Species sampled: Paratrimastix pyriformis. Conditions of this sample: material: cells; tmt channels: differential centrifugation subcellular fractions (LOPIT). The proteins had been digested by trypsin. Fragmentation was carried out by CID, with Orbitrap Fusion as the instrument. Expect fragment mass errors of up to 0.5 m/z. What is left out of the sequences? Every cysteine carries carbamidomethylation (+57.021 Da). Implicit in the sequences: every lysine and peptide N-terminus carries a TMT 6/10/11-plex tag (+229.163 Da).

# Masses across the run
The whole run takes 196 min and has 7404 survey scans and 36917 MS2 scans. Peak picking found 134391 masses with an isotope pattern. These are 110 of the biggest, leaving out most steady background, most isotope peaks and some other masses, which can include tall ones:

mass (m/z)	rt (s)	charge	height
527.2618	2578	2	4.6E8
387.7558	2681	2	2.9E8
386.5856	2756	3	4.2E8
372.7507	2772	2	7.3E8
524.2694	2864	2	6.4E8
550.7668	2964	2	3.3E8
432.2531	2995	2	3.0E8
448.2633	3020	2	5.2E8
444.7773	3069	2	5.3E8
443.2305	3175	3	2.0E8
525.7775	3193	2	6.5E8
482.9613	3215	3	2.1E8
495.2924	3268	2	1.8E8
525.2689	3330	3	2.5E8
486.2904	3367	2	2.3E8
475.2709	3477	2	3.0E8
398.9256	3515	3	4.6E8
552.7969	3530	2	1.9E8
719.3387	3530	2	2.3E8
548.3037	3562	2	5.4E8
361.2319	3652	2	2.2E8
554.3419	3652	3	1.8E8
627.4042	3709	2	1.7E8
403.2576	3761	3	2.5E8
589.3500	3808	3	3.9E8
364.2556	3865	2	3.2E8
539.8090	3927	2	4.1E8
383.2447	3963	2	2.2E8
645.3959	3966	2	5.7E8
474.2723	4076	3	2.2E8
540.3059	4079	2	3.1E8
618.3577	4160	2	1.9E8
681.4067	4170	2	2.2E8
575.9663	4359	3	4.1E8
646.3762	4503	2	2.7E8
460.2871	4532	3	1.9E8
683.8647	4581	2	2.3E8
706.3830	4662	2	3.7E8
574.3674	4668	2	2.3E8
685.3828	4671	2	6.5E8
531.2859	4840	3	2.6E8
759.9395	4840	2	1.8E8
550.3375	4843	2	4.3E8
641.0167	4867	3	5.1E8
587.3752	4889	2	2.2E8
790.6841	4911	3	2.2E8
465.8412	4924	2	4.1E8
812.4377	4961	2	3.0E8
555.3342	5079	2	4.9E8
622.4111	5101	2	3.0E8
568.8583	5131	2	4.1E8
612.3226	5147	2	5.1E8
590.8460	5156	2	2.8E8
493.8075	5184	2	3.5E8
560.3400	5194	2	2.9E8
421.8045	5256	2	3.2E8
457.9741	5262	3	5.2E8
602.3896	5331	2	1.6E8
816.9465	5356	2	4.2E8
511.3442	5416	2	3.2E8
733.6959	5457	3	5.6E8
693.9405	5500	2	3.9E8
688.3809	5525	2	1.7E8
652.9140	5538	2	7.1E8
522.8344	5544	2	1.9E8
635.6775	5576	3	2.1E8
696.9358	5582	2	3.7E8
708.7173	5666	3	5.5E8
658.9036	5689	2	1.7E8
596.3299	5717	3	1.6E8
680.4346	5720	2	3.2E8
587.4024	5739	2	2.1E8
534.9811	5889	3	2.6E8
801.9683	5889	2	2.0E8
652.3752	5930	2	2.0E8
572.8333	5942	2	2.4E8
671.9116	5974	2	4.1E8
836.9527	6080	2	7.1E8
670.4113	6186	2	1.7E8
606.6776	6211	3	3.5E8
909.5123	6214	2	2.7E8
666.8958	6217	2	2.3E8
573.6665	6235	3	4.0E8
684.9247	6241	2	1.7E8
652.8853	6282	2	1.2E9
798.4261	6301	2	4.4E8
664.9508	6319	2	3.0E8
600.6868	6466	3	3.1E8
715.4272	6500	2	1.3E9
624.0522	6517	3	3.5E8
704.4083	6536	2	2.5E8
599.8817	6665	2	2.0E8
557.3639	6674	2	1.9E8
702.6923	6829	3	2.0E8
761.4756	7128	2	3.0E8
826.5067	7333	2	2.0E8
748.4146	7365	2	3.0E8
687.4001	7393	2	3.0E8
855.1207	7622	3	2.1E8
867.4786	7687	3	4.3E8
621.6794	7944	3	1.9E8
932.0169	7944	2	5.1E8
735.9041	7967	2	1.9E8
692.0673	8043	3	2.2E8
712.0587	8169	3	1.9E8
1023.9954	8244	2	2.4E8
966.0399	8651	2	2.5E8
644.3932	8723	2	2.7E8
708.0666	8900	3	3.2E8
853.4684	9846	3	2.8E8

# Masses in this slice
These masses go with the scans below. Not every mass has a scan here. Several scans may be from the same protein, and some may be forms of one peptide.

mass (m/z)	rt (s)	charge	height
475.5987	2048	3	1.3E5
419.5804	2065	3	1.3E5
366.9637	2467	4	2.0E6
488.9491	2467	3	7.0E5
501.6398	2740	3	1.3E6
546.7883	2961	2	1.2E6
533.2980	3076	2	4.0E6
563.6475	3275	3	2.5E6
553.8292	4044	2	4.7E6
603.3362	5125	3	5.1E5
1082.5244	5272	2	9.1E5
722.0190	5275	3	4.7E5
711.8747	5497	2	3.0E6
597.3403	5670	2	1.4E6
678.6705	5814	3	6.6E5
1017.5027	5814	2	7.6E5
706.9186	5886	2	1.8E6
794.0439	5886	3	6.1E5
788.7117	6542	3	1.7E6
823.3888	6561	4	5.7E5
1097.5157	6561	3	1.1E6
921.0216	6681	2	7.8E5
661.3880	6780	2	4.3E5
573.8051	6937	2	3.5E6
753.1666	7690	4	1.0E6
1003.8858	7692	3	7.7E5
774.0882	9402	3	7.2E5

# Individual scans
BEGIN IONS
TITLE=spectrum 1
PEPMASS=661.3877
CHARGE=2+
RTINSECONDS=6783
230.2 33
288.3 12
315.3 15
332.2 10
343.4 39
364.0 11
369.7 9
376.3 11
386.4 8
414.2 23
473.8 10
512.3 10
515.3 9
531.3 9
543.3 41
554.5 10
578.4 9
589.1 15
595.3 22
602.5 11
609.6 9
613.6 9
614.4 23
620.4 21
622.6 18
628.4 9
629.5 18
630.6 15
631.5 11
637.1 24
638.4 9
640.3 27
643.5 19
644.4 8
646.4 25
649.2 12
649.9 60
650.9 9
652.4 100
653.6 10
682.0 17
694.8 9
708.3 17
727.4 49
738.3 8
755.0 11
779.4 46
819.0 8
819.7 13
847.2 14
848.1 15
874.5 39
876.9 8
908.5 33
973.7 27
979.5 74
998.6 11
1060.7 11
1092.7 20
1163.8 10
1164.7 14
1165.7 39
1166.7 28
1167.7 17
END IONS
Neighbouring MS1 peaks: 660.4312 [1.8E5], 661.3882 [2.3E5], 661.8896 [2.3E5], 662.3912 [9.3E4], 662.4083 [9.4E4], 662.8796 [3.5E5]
Peak identities: a1 at 315.3, b1 at 343.4, b2 at 414.2, a3 at 515.3, b3 at 543.3, y5 at 595.3, b4 at 614.4, precursor-H2O²⁺ at 652.4, y6 at 708.3, b5 at 727.4, y7 at 779.4, b6 at 874.5, y8 at 908.5, b7 at 973.7, y9 at 979.5, b8 at 1060.7
Candidate: LAEALFVSSR (very high, 99%)

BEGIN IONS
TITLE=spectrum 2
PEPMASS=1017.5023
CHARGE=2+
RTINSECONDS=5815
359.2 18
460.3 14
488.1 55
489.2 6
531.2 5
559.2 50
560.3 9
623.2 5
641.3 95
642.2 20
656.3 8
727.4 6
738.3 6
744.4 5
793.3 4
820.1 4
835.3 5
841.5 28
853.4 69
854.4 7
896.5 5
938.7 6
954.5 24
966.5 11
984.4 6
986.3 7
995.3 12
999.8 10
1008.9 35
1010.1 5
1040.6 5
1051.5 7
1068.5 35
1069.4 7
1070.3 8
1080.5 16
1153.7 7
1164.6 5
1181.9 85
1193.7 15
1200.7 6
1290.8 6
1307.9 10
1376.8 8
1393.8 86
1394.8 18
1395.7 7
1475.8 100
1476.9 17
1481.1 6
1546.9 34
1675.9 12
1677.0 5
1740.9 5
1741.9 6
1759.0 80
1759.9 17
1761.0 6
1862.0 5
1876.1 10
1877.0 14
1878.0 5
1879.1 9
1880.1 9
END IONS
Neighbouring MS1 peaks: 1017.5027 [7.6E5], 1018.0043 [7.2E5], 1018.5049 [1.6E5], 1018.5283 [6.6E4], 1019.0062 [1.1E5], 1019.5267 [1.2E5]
Peak identities: b1 at 359.2, a2 at 460.3, b2 at 488.1, b2 M+1 at 489.2, a3 at 531.2, b3 at 559.2, b3 M+1 at 560.3, y5-H2O at 623.2, y5 at 641.3, y5 M+1 at 642.2, b4 at 656.3, b5 at 727.4, y7-H2O at 835.3, b6 at 841.5, y7 at 853.4, y7 M+1 at 854.4, b7 at 954.5, y8 at 966.5, precursor-H2O²⁺ at 1008.9, a8 at 1040.6, b8-NH3 at 1051.5, b8 at 1068.5, b8 M+1 at 1069.4, y9 at 1080.5, a9 at 1153.7, b9-NH3 at 1164.6, b9 at 1181.9, y10 at 1193.7, y11-NH3 at 1290.8, y11 at 1307.9, b11-NH3 at 1376.8, b11 at 1393.8, b11 M+1 at 1394.8, y13 at 1475.8, y13 M+1 at 1476.9, y14 at 1546.9, y15 at 1675.9, y15 M+1 at 1677.0, b14-H2O at 1740.9, b14-NH3 at 1741.9, b14 at 1759.0, b14 M+1 at 1759.9
Candidate: EEAPANLNLPDSYDTR (very high, 99%)

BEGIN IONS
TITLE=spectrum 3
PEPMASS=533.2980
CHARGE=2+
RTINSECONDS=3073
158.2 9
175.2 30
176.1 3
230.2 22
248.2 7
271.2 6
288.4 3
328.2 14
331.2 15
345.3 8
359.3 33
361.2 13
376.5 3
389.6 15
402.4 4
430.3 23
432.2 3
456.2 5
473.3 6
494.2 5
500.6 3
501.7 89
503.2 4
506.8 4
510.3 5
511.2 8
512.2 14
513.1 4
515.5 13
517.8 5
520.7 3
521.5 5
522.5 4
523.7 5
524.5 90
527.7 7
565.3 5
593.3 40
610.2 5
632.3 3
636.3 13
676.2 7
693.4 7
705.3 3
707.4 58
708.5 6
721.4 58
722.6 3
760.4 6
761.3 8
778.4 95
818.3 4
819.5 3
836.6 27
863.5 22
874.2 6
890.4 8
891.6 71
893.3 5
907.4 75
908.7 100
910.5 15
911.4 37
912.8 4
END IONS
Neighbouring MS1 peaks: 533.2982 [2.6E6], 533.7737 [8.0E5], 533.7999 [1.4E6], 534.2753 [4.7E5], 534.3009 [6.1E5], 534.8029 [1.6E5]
Peak identities: y1-NH3 at 158.2, y1 at 175.2, y2-NH3 at 271.2, y3-NH3 at 328.2, a1 at 331.2, y3 at 345.3, b1 at 359.3, a2 at 402.4, b2 at 430.3, y4-NH3 at 456.2, y4 at 473.3, precursor-H2O²⁺ at 524.5, a3 at 565.3, b3 at 593.3, y5 at 636.3, a4 at 693.4, y6 at 707.4, y6 M+1 at 708.5, b4 at 721.4, b5-H2O at 760.4, b5 at 778.4, a6 at 863.5, b6 at 891.6
Candidate: EAYQGLR (very high, 99%)

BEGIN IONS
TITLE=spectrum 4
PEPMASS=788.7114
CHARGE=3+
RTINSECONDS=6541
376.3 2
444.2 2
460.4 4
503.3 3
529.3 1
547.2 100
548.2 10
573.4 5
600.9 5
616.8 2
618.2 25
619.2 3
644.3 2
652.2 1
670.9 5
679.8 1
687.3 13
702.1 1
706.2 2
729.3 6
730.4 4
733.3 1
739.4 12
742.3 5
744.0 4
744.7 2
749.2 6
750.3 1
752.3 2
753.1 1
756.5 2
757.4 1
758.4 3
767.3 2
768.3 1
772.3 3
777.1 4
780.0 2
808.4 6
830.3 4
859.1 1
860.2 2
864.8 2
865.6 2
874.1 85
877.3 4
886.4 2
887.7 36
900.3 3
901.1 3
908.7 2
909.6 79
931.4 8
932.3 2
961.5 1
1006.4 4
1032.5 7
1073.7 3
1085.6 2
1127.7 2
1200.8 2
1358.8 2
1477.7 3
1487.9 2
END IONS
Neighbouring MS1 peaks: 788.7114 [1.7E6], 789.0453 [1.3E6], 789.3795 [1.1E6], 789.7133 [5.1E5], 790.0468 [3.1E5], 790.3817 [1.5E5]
Peak identities: b2 at 460.4, y4 at 547.2, y4 M+1 at 548.2, b3 at 573.4, b9²⁺ at 600.9, y5 at 618.2, y5 M+1 at 619.2, b10²⁺ at 644.3, b11-H2O²⁺ at 670.9, b4 at 687.3, y13²⁺ at 739.4, y6 at 749.2, y6 M+1 at 750.3, a5 at 758.4, b13²⁺ at 808.4, y7-NH3 at 860.2, b14²⁺ at 874.1, y7 at 877.3, b6 at 887.7, b15²⁺ at 909.6, y8 at 1006.4, y13 at 1477.7
Candidate: MVLNVTPTDSAEQMAPCDR (very high, 99%)

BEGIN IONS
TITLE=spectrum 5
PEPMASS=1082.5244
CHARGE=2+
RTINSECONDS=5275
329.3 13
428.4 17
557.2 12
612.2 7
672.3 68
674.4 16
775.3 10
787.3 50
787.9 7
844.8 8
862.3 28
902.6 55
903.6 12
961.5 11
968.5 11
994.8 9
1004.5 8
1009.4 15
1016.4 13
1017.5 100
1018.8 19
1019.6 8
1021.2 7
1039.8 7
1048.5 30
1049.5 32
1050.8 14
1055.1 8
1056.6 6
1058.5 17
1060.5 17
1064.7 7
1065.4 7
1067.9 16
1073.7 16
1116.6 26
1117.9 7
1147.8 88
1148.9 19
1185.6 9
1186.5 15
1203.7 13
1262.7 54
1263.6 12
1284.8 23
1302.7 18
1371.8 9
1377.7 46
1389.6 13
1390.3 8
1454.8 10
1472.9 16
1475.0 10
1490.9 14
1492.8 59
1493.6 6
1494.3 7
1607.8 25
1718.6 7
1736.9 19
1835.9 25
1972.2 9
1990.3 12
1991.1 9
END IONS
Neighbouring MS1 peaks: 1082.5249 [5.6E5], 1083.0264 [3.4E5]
Peak identities: b1 at 329.3, b2 at 428.4, b4 at 672.3, y6 at 674.4, b5 at 787.3, b6 at 902.6, b6 M+1 at 903.6, y9 at 961.5, b7 at 1017.5, y10 at 1048.5, precursor-H2O²⁺ at 1073.7, b8 at 1116.6, y11 at 1147.8, y11 M+1 at 1148.9, b9-H2O at 1185.6, b9 at 1203.7, y12 at 1262.7, y12 M+1 at 1263.6, b10 at 1302.7, b11-H2O at 1371.8, y13 at 1377.7, b11 at 1389.6, b12-H2O at 1472.9, b12 at 1490.9, y14 at 1492.8, y15 at 1607.8, y16 at 1736.9, y17 at 1835.9
Candidate: VVEDDDDVSVSTPSTVDR (very high, 99%)

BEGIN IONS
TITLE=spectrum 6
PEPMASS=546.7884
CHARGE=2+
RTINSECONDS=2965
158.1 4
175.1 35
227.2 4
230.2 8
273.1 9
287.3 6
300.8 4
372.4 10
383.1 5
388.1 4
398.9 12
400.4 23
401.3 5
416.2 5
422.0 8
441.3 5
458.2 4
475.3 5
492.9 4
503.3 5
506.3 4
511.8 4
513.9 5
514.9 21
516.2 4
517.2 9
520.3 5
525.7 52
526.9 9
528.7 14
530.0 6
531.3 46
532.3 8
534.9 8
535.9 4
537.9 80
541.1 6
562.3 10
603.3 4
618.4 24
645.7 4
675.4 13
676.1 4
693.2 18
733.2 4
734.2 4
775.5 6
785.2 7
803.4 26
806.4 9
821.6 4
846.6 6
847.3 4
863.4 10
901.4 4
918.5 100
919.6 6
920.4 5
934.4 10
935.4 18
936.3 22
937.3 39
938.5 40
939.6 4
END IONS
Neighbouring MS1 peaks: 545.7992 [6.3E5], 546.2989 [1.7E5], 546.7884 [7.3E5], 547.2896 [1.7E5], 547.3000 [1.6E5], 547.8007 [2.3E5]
Peak identities: y1-NH3 at 158.1, y1 at 175.1, y2-NH3 at 273.1, b1 at 287.3, a2 at 372.4, b2 at 400.4, b2 M+1 at 401.3, y4-NH3 at 458.2, y4 at 475.3, a3 at 503.3, b3 at 531.3, b3 M+1 at 532.3, precursor-H2O²⁺ at 537.9, y5 at 562.3, b4 at 618.4, b5 at 675.4, y6 at 693.2, b6 at 803.4, y7 at 806.4, b7-NH3 at 901.4, b7 at 918.5, b7 M+1 at 919.6
Candidate: GLMSGQDR (very high, 99%)

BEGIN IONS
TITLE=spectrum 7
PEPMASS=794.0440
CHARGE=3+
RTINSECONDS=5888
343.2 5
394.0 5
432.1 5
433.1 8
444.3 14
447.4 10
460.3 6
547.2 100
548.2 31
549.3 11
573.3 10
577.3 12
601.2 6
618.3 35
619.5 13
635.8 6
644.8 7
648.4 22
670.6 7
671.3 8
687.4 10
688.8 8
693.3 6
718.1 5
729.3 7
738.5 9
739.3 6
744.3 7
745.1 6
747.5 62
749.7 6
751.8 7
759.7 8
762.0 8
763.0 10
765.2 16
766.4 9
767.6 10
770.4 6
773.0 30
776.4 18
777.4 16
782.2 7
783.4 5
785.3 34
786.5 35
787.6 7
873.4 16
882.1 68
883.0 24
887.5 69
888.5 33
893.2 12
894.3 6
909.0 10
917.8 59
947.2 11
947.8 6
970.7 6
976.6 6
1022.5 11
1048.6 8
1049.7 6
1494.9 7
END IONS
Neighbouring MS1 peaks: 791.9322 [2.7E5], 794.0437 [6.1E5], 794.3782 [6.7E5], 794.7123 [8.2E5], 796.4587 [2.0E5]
Relative to scan 4, this peptide measures about 16.00 Da heavier. Recurring here: scan 4's b2, b3, b4, b6, y4 and y5. Shifted by that mass, divided by the ion's charge: that scan's b14²⁺ to 882.1, b15²⁺ to 917.8, y6 to 765.2, y7 to 893.2, y8 to 1022.5.
Peak identities: y3-NH3 at 433.1, b6²⁺ at 444.3, y7²⁺ at 447.4, b2 at 460.3, y4 at 547.2, y4 M+1 at 548.2, b3 at 573.3, y5 at 618.3, y11²⁺ at 648.4, b11-H2O²⁺ or b11-NH3²⁺ at 671.3, b4 at 687.4, y13-H2O²⁺ at 738.5, b12²⁺ at 744.3, y13²⁺ at 747.5, y6 at 765.2, b5 at 786.5, b5 M+1 at 787.6, b14-H2O²⁺ or b14-NH3²⁺ at 873.4, b14²⁺ at 882.1, b6 at 887.5, b6 M+1 at 888.5, y7 at 893.2, y7 M+1 at 894.3, b15²⁺ at 917.8, y8 at 1022.5
Candidate: MVLNVTPTDSAEQM(+15.99)APCDR (very high, 99%)

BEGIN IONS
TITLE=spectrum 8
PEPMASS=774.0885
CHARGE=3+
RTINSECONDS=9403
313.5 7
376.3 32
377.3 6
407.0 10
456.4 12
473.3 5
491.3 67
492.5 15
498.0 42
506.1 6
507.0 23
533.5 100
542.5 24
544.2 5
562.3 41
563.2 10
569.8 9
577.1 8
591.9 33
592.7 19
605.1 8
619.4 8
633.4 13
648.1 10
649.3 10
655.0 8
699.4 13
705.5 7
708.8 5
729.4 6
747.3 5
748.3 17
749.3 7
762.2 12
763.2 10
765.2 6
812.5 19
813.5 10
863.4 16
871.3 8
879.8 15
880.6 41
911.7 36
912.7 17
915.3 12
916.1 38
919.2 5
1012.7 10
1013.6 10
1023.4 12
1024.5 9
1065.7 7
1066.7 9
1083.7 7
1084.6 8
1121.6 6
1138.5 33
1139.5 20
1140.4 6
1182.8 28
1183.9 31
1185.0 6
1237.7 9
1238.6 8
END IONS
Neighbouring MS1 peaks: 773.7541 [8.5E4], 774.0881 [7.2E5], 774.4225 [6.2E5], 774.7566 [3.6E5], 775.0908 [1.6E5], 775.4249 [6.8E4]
Peak identities: y1 at 376.3, y1 M+1 at 377.3, b6²⁺ at 407.0, y2-H2O at 473.3, y2 at 491.3, y2 M+1 at 492.5, b9-H2O²⁺ at 533.5, b9²⁺ at 542.5, y3-H2O at 544.2, y3 at 562.3, y3 M+1 at 563.2, y8²⁺ at 569.8, b10²⁺ at 591.9, y9²⁺ at 619.4, y4 at 633.4, y10²⁺ at 655.0, b5 at 699.4, y11²⁺ at 705.5, b12²⁺ at 729.4, y5 at 748.3, y5 M+1 at 749.3, b6 at 812.5, b6 M+1 at 813.5, y6 at 863.4, b7 at 911.7, b7 M+1 at 912.7, b8 at 1012.7, y7 at 1023.4, y7 M+1 at 1024.5, b9-H2O at 1065.7, b9 at 1083.7, y8-NH3 at 1121.6, y8 at 1138.5, y8 M+1 at 1139.5, b10 at 1182.8, y9 at 1237.7, y9 M+1 at 1238.6
Candidate: AILTALVTAVDCDDAADK (very high, 99%)

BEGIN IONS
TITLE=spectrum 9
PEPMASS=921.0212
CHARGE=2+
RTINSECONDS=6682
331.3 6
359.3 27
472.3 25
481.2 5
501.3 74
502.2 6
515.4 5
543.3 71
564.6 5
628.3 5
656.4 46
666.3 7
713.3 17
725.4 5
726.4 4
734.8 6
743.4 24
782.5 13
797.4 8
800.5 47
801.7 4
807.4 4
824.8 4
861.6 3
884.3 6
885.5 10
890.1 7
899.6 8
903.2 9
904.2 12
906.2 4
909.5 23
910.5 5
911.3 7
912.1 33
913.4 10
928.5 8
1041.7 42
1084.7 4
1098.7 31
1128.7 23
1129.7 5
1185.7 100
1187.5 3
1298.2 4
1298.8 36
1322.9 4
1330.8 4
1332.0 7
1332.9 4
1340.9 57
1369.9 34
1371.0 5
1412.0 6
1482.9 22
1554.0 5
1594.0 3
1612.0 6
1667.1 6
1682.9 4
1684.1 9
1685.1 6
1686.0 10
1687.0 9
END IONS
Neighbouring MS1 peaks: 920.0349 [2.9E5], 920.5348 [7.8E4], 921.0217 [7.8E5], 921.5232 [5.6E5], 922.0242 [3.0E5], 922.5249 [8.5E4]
Peak identities: a1 at 331.3, b1 or y3 at 359.3, b2 at 472.3, y5 at 501.3, y5 M+1 at 502.2, a3 at 515.4, b3 at 543.3, b4 at 656.4, y7 at 713.3, b5-H2O at 725.4, b5 at 743.4, b6-H2O at 782.5, y8 or b6 at 800.5, a7 at 885.5, precursor-H2O²⁺ at 912.1, y9 at 928.5, y10 or b8 at 1041.7, y11 at 1098.7, b9 at 1128.7, b9 M+1 at 1129.7, y12 at 1185.7, y13 at 1298.8, b11-H2O at 1322.9, b11 at 1340.9, y14 at 1369.9, y14 M+1 at 1371.0, b12 at 1412.0, y15 or b13 at 1482.9, b14 at 1554.0, b15 at 1667.1
Candidate: ELAISGIQSPDAAALR (very high, 99%)

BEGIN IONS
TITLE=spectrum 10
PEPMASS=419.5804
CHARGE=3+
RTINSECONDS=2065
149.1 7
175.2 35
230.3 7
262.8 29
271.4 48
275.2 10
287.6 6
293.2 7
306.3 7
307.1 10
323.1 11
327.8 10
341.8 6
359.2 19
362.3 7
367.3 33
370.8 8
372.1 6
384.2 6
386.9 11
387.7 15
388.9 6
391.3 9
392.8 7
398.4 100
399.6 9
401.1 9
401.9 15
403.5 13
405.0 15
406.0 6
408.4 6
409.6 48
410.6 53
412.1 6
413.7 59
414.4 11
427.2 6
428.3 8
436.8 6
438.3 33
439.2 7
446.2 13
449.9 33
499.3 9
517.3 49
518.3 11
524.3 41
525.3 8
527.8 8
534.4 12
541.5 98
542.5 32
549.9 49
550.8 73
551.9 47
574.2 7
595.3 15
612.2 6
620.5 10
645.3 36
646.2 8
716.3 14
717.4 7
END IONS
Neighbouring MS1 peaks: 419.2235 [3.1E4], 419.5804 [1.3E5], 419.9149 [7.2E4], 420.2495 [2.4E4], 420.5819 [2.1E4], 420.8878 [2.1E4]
Peak identities: y1 at 175.2, y4²⁺ or y7³⁺ at 271.4, y5²⁺ at 307.1, b4²⁺ at 323.1, b1 at 359.2, y6²⁺ at 370.8, b6-H2O²⁺ at 398.4, precursor-H2O³⁺ at 413.7, b2-H2O at 428.3, b2 at 446.2, y8²⁺ at 449.9, b3-H2O at 499.3, b3 at 517.3, b3 M+1 at 518.3, y4 or b8²⁺ at 541.5, b4 at 645.3, b4 M+1 at 646.2, b5 at 716.3, b5 M+1 at 717.4
Candidate: ESAQAPIRR (high, 90%)

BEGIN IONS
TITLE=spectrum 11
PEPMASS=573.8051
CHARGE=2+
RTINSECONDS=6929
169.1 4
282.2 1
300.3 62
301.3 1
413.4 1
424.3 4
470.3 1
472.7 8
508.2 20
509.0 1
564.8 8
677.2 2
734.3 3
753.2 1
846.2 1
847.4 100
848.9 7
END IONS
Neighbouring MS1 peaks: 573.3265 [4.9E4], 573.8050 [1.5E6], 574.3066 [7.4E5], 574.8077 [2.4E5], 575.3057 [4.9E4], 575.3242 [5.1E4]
Peak identities: y3 at 300.3, precursor-H2O²⁺ at 564.8, b4 at 677.2, b5 at 734.3, b6 at 847.4
Candidate: DTCAGLPAL (high, 90%)

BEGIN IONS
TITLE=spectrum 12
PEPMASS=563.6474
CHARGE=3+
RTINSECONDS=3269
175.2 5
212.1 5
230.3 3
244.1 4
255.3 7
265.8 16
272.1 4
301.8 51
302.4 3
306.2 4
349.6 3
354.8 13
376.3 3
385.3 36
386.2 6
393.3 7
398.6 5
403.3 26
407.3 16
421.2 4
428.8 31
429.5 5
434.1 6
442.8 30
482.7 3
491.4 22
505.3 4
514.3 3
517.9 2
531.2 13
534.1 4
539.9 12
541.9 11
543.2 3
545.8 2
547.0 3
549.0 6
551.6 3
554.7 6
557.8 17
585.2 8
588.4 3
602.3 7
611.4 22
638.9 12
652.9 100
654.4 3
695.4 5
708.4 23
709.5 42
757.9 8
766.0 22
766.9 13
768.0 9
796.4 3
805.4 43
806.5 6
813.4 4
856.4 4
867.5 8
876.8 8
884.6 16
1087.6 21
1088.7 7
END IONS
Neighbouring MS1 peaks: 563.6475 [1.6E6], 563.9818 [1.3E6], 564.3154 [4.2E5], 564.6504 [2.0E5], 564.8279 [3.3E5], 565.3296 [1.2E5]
Peak identities: y1 at 175.2, y2-NH3 at 255.3, y2 at 272.1, b3²⁺ at 301.8, y6²⁺ at 354.8, y3 at 385.3, y3 M+1 at 386.2, y7²⁺ at 403.3, b5²⁺ at 407.3, b6²⁺ at 442.8, b7²⁺ at 491.4, y4 at 514.3, b8-H2O²⁺ or b8-NH3²⁺ at 531.2, b8²⁺ at 539.9, precursor-H2O³⁺ at 557.8, b3-NH3 at 585.2, b9²⁺ at 588.4, b3 at 602.3, y5 at 611.4, b10²⁺ at 652.9, y6 at 708.4, b11²⁺ at 709.5, b12²⁺ at 757.9, b5-NH3 at 796.4, y7 at 805.4, y7 M+1 at 806.5, b5 at 813.4, b6-NH3 at 867.5, b6 at 884.6, y10 at 1087.6, y10 M+1 at 1088.7
Candidate: TRDPNAPPPEIPR (very high, 99%)

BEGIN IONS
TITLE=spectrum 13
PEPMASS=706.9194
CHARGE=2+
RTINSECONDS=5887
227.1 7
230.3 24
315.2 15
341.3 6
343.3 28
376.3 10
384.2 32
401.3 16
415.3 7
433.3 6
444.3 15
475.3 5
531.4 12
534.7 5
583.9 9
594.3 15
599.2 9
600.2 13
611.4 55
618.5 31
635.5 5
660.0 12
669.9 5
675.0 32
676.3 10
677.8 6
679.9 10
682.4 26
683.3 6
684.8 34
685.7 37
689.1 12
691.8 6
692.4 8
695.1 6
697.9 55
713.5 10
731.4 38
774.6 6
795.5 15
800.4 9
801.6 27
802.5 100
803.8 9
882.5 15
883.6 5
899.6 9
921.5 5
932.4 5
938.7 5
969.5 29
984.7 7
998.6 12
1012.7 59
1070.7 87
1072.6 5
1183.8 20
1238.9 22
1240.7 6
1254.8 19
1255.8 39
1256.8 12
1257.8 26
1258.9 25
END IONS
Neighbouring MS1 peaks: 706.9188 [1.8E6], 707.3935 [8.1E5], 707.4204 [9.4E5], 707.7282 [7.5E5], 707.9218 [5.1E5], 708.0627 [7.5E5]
Peak identities: a1 at 315.2, b1 at 343.3, y3-NH3 at 384.2, y3 at 401.3, b2 at 444.3, b3 at 531.4, y5-NH3 at 594.3, y5 at 611.4, b4 at 618.5, y6 at 682.4, y6 M+1 at 683.3, precursor-H2O²⁺ at 697.9, b5-H2O at 713.5, b5 at 731.4, a6 at 774.6, y7 at 795.5, b6 at 802.5, y8 at 882.5, y8 M+1 at 883.6, b7 at 899.6, y9 at 969.5, a8 at 984.7, b8 at 1012.7, y10 at 1070.7, b10 at 1238.9
Candidate: LTSSLAPLPER (very high, 99%)

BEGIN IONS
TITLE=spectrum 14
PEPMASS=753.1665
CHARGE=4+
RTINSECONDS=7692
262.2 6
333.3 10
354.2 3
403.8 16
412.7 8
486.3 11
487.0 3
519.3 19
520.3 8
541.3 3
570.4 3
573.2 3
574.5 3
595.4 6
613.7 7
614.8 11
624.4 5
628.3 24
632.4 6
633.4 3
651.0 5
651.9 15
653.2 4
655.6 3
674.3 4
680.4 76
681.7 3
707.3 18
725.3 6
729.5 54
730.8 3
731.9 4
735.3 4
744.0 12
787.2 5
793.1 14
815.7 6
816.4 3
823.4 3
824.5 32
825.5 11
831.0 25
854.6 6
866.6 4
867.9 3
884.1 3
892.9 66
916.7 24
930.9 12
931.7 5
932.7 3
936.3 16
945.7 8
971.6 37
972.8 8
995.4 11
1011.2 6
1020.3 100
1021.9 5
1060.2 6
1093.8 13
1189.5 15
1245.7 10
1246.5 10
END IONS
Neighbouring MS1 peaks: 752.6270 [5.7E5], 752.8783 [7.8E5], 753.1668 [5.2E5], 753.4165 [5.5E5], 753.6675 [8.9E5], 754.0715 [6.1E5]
Peak identities: b7²⁺ at 486.3, b3 at 541.3, y5-H2O at 632.4, y9²⁺ at 651.9, y17³⁺ at 680.4, b5-H2O at 707.3, b5 at 725.3, y18³⁺ at 729.5, b6 at 824.5, b6 M+1 at 825.5, b15²⁺ at 854.6, y14²⁺ at 892.9, y15²⁺ at 936.3, b7 or y16²⁺ at 971.6, y17²⁺ at 1020.3, y18²⁺ at 1093.8
Candidate: VPDPSVFPASPIDGVPTKPQEAFR (high, 90%)

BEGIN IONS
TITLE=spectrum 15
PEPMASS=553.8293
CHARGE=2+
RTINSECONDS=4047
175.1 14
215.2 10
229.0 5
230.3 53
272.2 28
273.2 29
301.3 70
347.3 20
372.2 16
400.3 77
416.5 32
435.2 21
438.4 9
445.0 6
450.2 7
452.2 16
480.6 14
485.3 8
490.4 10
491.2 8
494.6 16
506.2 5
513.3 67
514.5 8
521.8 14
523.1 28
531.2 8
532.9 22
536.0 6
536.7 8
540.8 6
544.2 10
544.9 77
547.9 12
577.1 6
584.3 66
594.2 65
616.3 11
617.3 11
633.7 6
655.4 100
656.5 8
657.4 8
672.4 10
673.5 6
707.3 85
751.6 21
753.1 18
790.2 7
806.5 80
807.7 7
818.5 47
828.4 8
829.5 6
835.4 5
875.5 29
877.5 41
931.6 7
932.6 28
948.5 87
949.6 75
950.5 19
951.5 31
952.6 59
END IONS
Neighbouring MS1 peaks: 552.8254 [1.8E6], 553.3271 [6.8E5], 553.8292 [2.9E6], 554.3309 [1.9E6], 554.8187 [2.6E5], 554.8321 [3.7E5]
Peak identities: y1 at 175.1, y2-NH3 at 215.2, y3-NH3 at 272.2, a1 at 273.2, b1 at 301.3, a2 at 372.2, b2 at 400.3, y4-NH3 at 435.2, y4 at 452.2, a3 at 485.3, y5-NH3 at 506.2, b3 at 513.3, b3 M+1 at 514.5, y5 at 523.1, precursor-H2O²⁺ at 544.9, b4 at 584.3, y6 at 594.2, b5 at 655.4, b5 M+1 at 656.5, y7 at 707.3, y8 at 806.5, b6 at 818.5, b7 at 875.5, b8 at 932.6
Candidate: AVIAAYGGR (high, 90%)

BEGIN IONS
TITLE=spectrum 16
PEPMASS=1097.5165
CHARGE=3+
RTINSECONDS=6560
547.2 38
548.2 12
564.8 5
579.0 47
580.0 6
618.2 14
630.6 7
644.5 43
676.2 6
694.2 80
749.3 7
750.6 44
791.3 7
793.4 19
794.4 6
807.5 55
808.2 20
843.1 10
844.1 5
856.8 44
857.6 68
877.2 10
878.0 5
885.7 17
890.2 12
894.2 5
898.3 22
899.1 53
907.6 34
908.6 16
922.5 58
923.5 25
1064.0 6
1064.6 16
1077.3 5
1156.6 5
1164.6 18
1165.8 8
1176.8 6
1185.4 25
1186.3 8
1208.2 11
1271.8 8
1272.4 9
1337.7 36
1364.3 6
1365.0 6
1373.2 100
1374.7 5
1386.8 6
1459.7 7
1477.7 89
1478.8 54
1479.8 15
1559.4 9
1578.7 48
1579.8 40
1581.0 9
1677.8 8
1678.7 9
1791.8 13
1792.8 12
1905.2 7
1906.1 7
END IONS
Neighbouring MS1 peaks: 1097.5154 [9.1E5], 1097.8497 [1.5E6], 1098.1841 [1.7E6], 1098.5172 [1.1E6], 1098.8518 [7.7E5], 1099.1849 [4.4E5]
Against scan 4, this peptide measures about 926.42 Da heavier. Shared peaks include scan 4's y4, y5, y6, y7 and y13. Shifted by that mass, divided by the ion's charge: scan 4's b2 to 1386.8 (b10 here), b9²⁺ to 1064.0 (b17²⁺ here), b13²⁺ to 1271.8 (b21²⁺ here), b15²⁺ to 1373.2 (b23²⁺ here).
Peak identities: y4 at 547.2, y4 M+1 at 548.2, b8²⁺ at 579.0, y5 at 618.2, b9²⁺ at 644.5, b10²⁺ or b4 at 694.2, y6 at 749.3, b11²⁺ at 750.6, b5 at 793.4, b5 M+1 at 794.4, b12²⁺ at 807.5, b13²⁺ at 856.8, y7 at 877.2, b14²⁺ at 907.6, b6 at 922.5, b6 M+1 at 923.5, b17²⁺ at 1064.0, y9 at 1077.3, b8 at 1156.6, y10 at 1164.6, y10 M+1 at 1165.8, y21²⁺ at 1185.4, b21²⁺ at 1271.8, b23²⁺ at 1373.2, b10 at 1386.8, y13-H2O at 1459.7, y13 at 1477.7, y13 M+1 at 1478.8, y14 at 1578.7, y14 M+1 at 1579.8, y15 at 1677.8, y15 M+1 at 1678.7, y16 at 1791.8, y16 M+1 at 1792.8
Candidate: EYATVEPHMVLNVTPTDSAEQMAPCDR (very high, 99%)

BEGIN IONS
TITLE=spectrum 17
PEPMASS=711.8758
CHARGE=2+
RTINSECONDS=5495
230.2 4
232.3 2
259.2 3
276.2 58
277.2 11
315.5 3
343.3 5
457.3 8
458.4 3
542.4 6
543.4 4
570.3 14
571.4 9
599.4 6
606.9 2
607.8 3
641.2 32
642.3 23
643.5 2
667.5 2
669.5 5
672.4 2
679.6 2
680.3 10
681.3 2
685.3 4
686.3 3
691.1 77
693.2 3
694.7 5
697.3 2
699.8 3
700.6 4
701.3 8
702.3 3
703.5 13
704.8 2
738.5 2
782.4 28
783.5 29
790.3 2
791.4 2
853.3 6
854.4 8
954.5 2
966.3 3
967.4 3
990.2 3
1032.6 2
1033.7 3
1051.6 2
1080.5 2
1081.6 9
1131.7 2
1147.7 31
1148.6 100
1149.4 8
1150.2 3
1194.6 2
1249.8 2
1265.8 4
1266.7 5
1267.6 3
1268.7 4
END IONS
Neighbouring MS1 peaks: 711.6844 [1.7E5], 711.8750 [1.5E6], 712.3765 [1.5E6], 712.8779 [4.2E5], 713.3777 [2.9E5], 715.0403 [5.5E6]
Against scan 2, the neutral mass is about 611.25 Da lighter. Recurring here: that scan's y5, y7, y8 and y9. Moved by the same mass: that scan's b7 to 343.3 (b1 here), b8 to 457.3 (b2 here), b9 to 570.3 (b3 here), b11 to 782.4 (b5 here), b14 to 1147.7 (b8 here).
Peak identities: y2-NH3 at 259.2, y2 at 276.2, b1 at 343.3, b2 at 457.3, a3 at 542.4, b3 at 570.3, y5 at 641.2, b4 at 667.5, b5 at 782.4, y7 at 853.3, y8 at 966.3, b7 at 1032.6, y9 at 1080.5, b8 at 1147.7
Candidate: LNLPDSYDTR (very high, 99%)

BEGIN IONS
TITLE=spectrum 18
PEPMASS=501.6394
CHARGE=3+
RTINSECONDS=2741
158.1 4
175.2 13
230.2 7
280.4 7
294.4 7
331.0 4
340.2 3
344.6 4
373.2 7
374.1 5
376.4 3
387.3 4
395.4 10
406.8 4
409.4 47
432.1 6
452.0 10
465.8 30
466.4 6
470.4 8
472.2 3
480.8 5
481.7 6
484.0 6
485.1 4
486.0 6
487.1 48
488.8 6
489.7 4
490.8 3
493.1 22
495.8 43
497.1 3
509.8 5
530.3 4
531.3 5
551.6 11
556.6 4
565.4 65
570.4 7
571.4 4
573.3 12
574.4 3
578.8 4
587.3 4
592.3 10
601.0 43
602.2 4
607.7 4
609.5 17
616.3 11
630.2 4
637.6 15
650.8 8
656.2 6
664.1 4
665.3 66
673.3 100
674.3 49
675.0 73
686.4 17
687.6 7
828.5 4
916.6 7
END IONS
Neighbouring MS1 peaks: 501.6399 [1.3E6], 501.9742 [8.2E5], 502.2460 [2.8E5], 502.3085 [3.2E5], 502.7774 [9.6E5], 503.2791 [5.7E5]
Peak identities: y1-NH3 at 158.1, y1 at 175.2, b3²⁺ at 409.4, b4²⁺ at 465.8, precursor-H2O³⁺ at 495.8, b6²⁺ at 565.4, y5 at 573.3, y5 M+1 at 574.4, b7-NH3²⁺ or b7-H2O²⁺ at 592.3, b7²⁺ at 601.0, b8²⁺ at 665.3, y6 at 686.4, y8 at 916.6
Candidate: KTELAQAQR (very high, 99%)

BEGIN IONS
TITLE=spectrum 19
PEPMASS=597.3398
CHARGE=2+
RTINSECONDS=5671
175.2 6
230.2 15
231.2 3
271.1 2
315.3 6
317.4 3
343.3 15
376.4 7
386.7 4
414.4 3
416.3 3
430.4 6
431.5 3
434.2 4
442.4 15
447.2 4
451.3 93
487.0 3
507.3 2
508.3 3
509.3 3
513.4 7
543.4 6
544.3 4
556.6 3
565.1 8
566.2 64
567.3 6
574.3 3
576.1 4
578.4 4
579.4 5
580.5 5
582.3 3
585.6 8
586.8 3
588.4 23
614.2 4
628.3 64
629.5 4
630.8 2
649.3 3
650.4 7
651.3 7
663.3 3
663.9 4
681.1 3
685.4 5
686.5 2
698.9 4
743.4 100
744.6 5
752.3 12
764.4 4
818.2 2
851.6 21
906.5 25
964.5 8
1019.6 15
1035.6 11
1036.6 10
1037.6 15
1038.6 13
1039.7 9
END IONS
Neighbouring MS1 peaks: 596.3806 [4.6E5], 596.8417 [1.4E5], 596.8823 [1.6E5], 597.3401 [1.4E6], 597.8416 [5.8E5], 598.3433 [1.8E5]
Peak identities: y1 at 175.2, y2-NH3 at 271.1, a1 at 315.3, b1 at 343.3, a2 at 414.4, y3-NH3 at 434.2, b2 at 442.4, y3 at 451.3, b3 at 513.4, y4 at 566.2, y4 M+1 at 567.3, precursor-H2O²⁺ at 588.4, b4 at 628.3, b4 M+1 at 629.5, y5-H2O at 663.3, b5 at 743.4, b5 M+1 at 744.6, y6 at 752.3, y7 at 851.6, b6 at 906.5, b7 at 1019.6
Candidate: LVADDYLR (very high, 99%)

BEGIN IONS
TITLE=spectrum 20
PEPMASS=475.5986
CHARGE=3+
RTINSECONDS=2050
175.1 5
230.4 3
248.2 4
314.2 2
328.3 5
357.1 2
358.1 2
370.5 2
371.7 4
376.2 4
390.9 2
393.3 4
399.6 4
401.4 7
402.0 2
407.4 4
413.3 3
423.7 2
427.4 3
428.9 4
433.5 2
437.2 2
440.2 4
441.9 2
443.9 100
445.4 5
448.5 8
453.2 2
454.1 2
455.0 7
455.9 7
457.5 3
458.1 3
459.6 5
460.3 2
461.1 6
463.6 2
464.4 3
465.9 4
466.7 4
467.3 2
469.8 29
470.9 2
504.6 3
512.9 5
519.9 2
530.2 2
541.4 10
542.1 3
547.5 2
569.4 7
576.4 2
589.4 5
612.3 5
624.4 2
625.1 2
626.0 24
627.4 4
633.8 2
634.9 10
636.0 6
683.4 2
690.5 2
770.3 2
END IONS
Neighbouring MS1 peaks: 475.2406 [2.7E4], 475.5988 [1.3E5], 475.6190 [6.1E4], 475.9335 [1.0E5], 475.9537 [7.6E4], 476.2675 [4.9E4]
Peak identities: y1 at 175.1, b1 at 358.1, b5²⁺ at 448.5, a2 at 467.3, precursor-H2O³⁺ at 469.8, b8²⁺ at 626.0
Candidate: QHERDEILR (high, 90%)

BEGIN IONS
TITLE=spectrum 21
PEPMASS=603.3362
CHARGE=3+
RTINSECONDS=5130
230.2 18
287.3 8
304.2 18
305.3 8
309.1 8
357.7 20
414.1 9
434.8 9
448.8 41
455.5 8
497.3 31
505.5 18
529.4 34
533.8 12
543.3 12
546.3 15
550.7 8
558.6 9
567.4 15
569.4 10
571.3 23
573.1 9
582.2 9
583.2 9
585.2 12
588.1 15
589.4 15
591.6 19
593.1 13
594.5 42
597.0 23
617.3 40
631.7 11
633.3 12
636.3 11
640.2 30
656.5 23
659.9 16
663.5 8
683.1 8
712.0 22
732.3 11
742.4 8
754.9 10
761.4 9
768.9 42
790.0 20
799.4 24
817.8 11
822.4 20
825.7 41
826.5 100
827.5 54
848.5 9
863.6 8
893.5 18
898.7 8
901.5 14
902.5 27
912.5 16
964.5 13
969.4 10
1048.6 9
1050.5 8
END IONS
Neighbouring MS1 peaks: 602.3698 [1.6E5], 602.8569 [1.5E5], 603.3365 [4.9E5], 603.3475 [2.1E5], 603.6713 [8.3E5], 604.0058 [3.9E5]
Peak identities: b1 at 287.3, b4²⁺ at 309.1, y4 at 497.3, b3 at 546.3, b4 at 617.3, b10²⁺ at 656.5, y12²⁺ at 712.0, y13²⁺ at 761.4, b12²⁺ at 768.9, b13²⁺ at 817.8, y6-NH3 at 822.4, b7 at 898.7, b8 at 969.4
Candidate: GVCAPLAAWRPQPR (very high, 99%)

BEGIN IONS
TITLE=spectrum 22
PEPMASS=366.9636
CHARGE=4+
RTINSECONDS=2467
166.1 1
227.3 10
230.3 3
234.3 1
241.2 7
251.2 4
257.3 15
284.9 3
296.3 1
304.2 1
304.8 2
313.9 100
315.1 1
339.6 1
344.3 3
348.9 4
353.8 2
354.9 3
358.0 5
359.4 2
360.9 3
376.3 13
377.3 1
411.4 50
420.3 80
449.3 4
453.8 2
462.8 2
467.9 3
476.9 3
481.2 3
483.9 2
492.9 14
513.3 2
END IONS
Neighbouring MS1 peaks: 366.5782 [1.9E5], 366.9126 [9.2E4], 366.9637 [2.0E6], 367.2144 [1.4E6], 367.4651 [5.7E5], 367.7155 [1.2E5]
Peak identities: b3²⁺ at 241.2, y2²⁺ at 257.3, b2 at 344.3, y1 at 376.3, y1 M+1 at 377.3, b7-H2O²⁺ at 411.4, b7²⁺ at 420.3, y6²⁺ at 449.3, b8²⁺ at 476.9, b3 at 481.2, y7²⁺ at 492.9
Candidate: GGHSGVDIHK (very high, 99%)

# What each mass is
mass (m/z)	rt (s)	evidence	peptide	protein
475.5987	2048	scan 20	QHERDEILR	Peptidase M16C associated domain-containing protein (A0ABQ8UEQ7)
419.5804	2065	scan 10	ESAQAPIRR	Mannosyl-oligosaccharide glucosidase (A0ABQ8UWK2)
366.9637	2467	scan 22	GGHSGVDIHK	Aminoacyl-histidine dipeptidase (A0ABQ8UAY5)
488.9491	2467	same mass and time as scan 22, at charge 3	GGHSGVDIHK	Aminoacyl-histidine dipeptidase (A0ABQ8UAY5)
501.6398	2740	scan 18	KTELAQAQR	Uncharacterized protein (A0ABQ8UPX5)
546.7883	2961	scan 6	GLMSGQDR	Nucleolar MIF4G domain-containing protein 1 (A0ABQ8U1R6)
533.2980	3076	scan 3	EAYQGLR	Mannosyl-oligosaccharide glucosidase (A0ABQ8UWK2)
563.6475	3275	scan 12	TRDPNAPPPEIPR	Mannosyl-oligosaccharide glucosidase (A0ABQ8UWK2)
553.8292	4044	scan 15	AVIAAYGGR	-
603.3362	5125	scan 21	GVCAPLAAWRPQPR	Peptidase M16C associated domain-containing protein (A0ABQ8UEQ7)
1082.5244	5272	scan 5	VVEDDDDVSVSTPSTVDR	Uncharacterized protein (A0ABQ8UFI7)
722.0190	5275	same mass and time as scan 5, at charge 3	VVEDDDDVSVSTPSTVDR	Uncharacterized protein (A0ABQ8UFI7)
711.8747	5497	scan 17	LNLPDSYDTR	Cathepsin B (A0ABQ8UT81)
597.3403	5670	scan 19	LVADDYLR	Peptidase M16C associated domain-containing protein (A0ABQ8UEQ7)
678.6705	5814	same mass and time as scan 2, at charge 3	EEAPANLNLPDSYDTR	Cathepsin B (A0ABQ8UT81)
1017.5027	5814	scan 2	EEAPANLNLPDSYDTR	Cathepsin B (A0ABQ8UT81)
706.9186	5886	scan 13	LTSSLAPLPER	Uncharacterized protein (A0ABQ8UPX5)
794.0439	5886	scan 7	MVLNVTPTDSAEQM(+15.99)APCDR	Aminoacyl-histidine dipeptidase (A0ABQ8UAY5)
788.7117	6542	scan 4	MVLNVTPTDSAEQMAPCDR	Aminoacyl-histidine dipeptidase (A0ABQ8UAY5)
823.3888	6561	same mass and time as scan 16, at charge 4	EYATVEPHMVLNVTPTDSAEQMAPCDR	Aminoacyl-histidine dipeptidase (A0ABQ8UAY5)
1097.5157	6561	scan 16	EYATVEPHMVLNVTPTDSAEQMAPCDR	Aminoacyl-histidine dipeptidase (A0ABQ8UAY5)
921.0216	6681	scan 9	ELAISGIQSPDAAALR	Uncharacterized protein (A0ABQ8UFI7)
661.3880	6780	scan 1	LAEALFVSSR	Peptidase M16C associated domain-containing protein (A0ABQ8UEQ7)
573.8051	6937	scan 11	DTCAGLPAL	Cathepsin B (A0ABQ8UT81)
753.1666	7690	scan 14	VPDPSVFPASPIDGVPTKPQEAFR	Mannosyl-oligosaccharide glucosidase (A0ABQ8UWK2)
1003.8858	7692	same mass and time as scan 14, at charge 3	VPDPSVFPASPIDGVPTKPQEAFR	Mannosyl-oligosaccharide glucosidase (A0ABQ8UWK2)
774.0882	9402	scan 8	AILTALVTAVDCDDAADK	Nucleolar MIF4G domain-containing protein 1 (A0ABQ8U1R6)

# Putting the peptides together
- Scans 1, 19, 20 and 21: 4 peptides of Peptidase M16C associated domain-containing protein (PAPYR_8697, A0ABQ8UEQ7). These scans cover residues 1130-1139, 1174-1187, 1255-1262 and 1397-1405 of its 1475 residues.
- Scans 2, 11 and 17: 3 peptides of Cathepsin B (PAPYR_952, A0ABQ8UT81). These scans cover residues 74-89 and 298-306 of its 306 residues.
- Scans 3, 10, 12 and 14: 4 peptides of Mannosyl-oligosaccharide glucosidase (PAPYR_18, A0ABQ8UWK2). These scans cover residues 195-203, 214-226, 554-577 and 764-770 of its 820 residues.
- Scans 4, 7, 16 and 22: 3 peptides of Aminoacyl-histidine dipeptidase (PAPYR_8280, A0ABQ8UAY5). These scans cover residues 216-225 and 292-318 of its 408 residues.
- Scans 5 and 9: 2 peptides of Uncharacterized protein (PAPYR_6410, A0ABQ8UFI7). These scans cover residues 12-29 and 456-471 of its 731 residues.
- Scans 6 and 8: 2 peptides of Nucleolar MIF4G domain-containing protein 1 (PAPYR_12533, A0ABQ8U1R6). These scans cover residues 510-527 and 772-779 of its 853 residues.
- Scans 13 and 18: 2 peptides of Uncharacterized protein (PAPYR_2241, A0ABQ8UPX5). These scans cover residues 522-530 and 544-554 of its 1271 residues.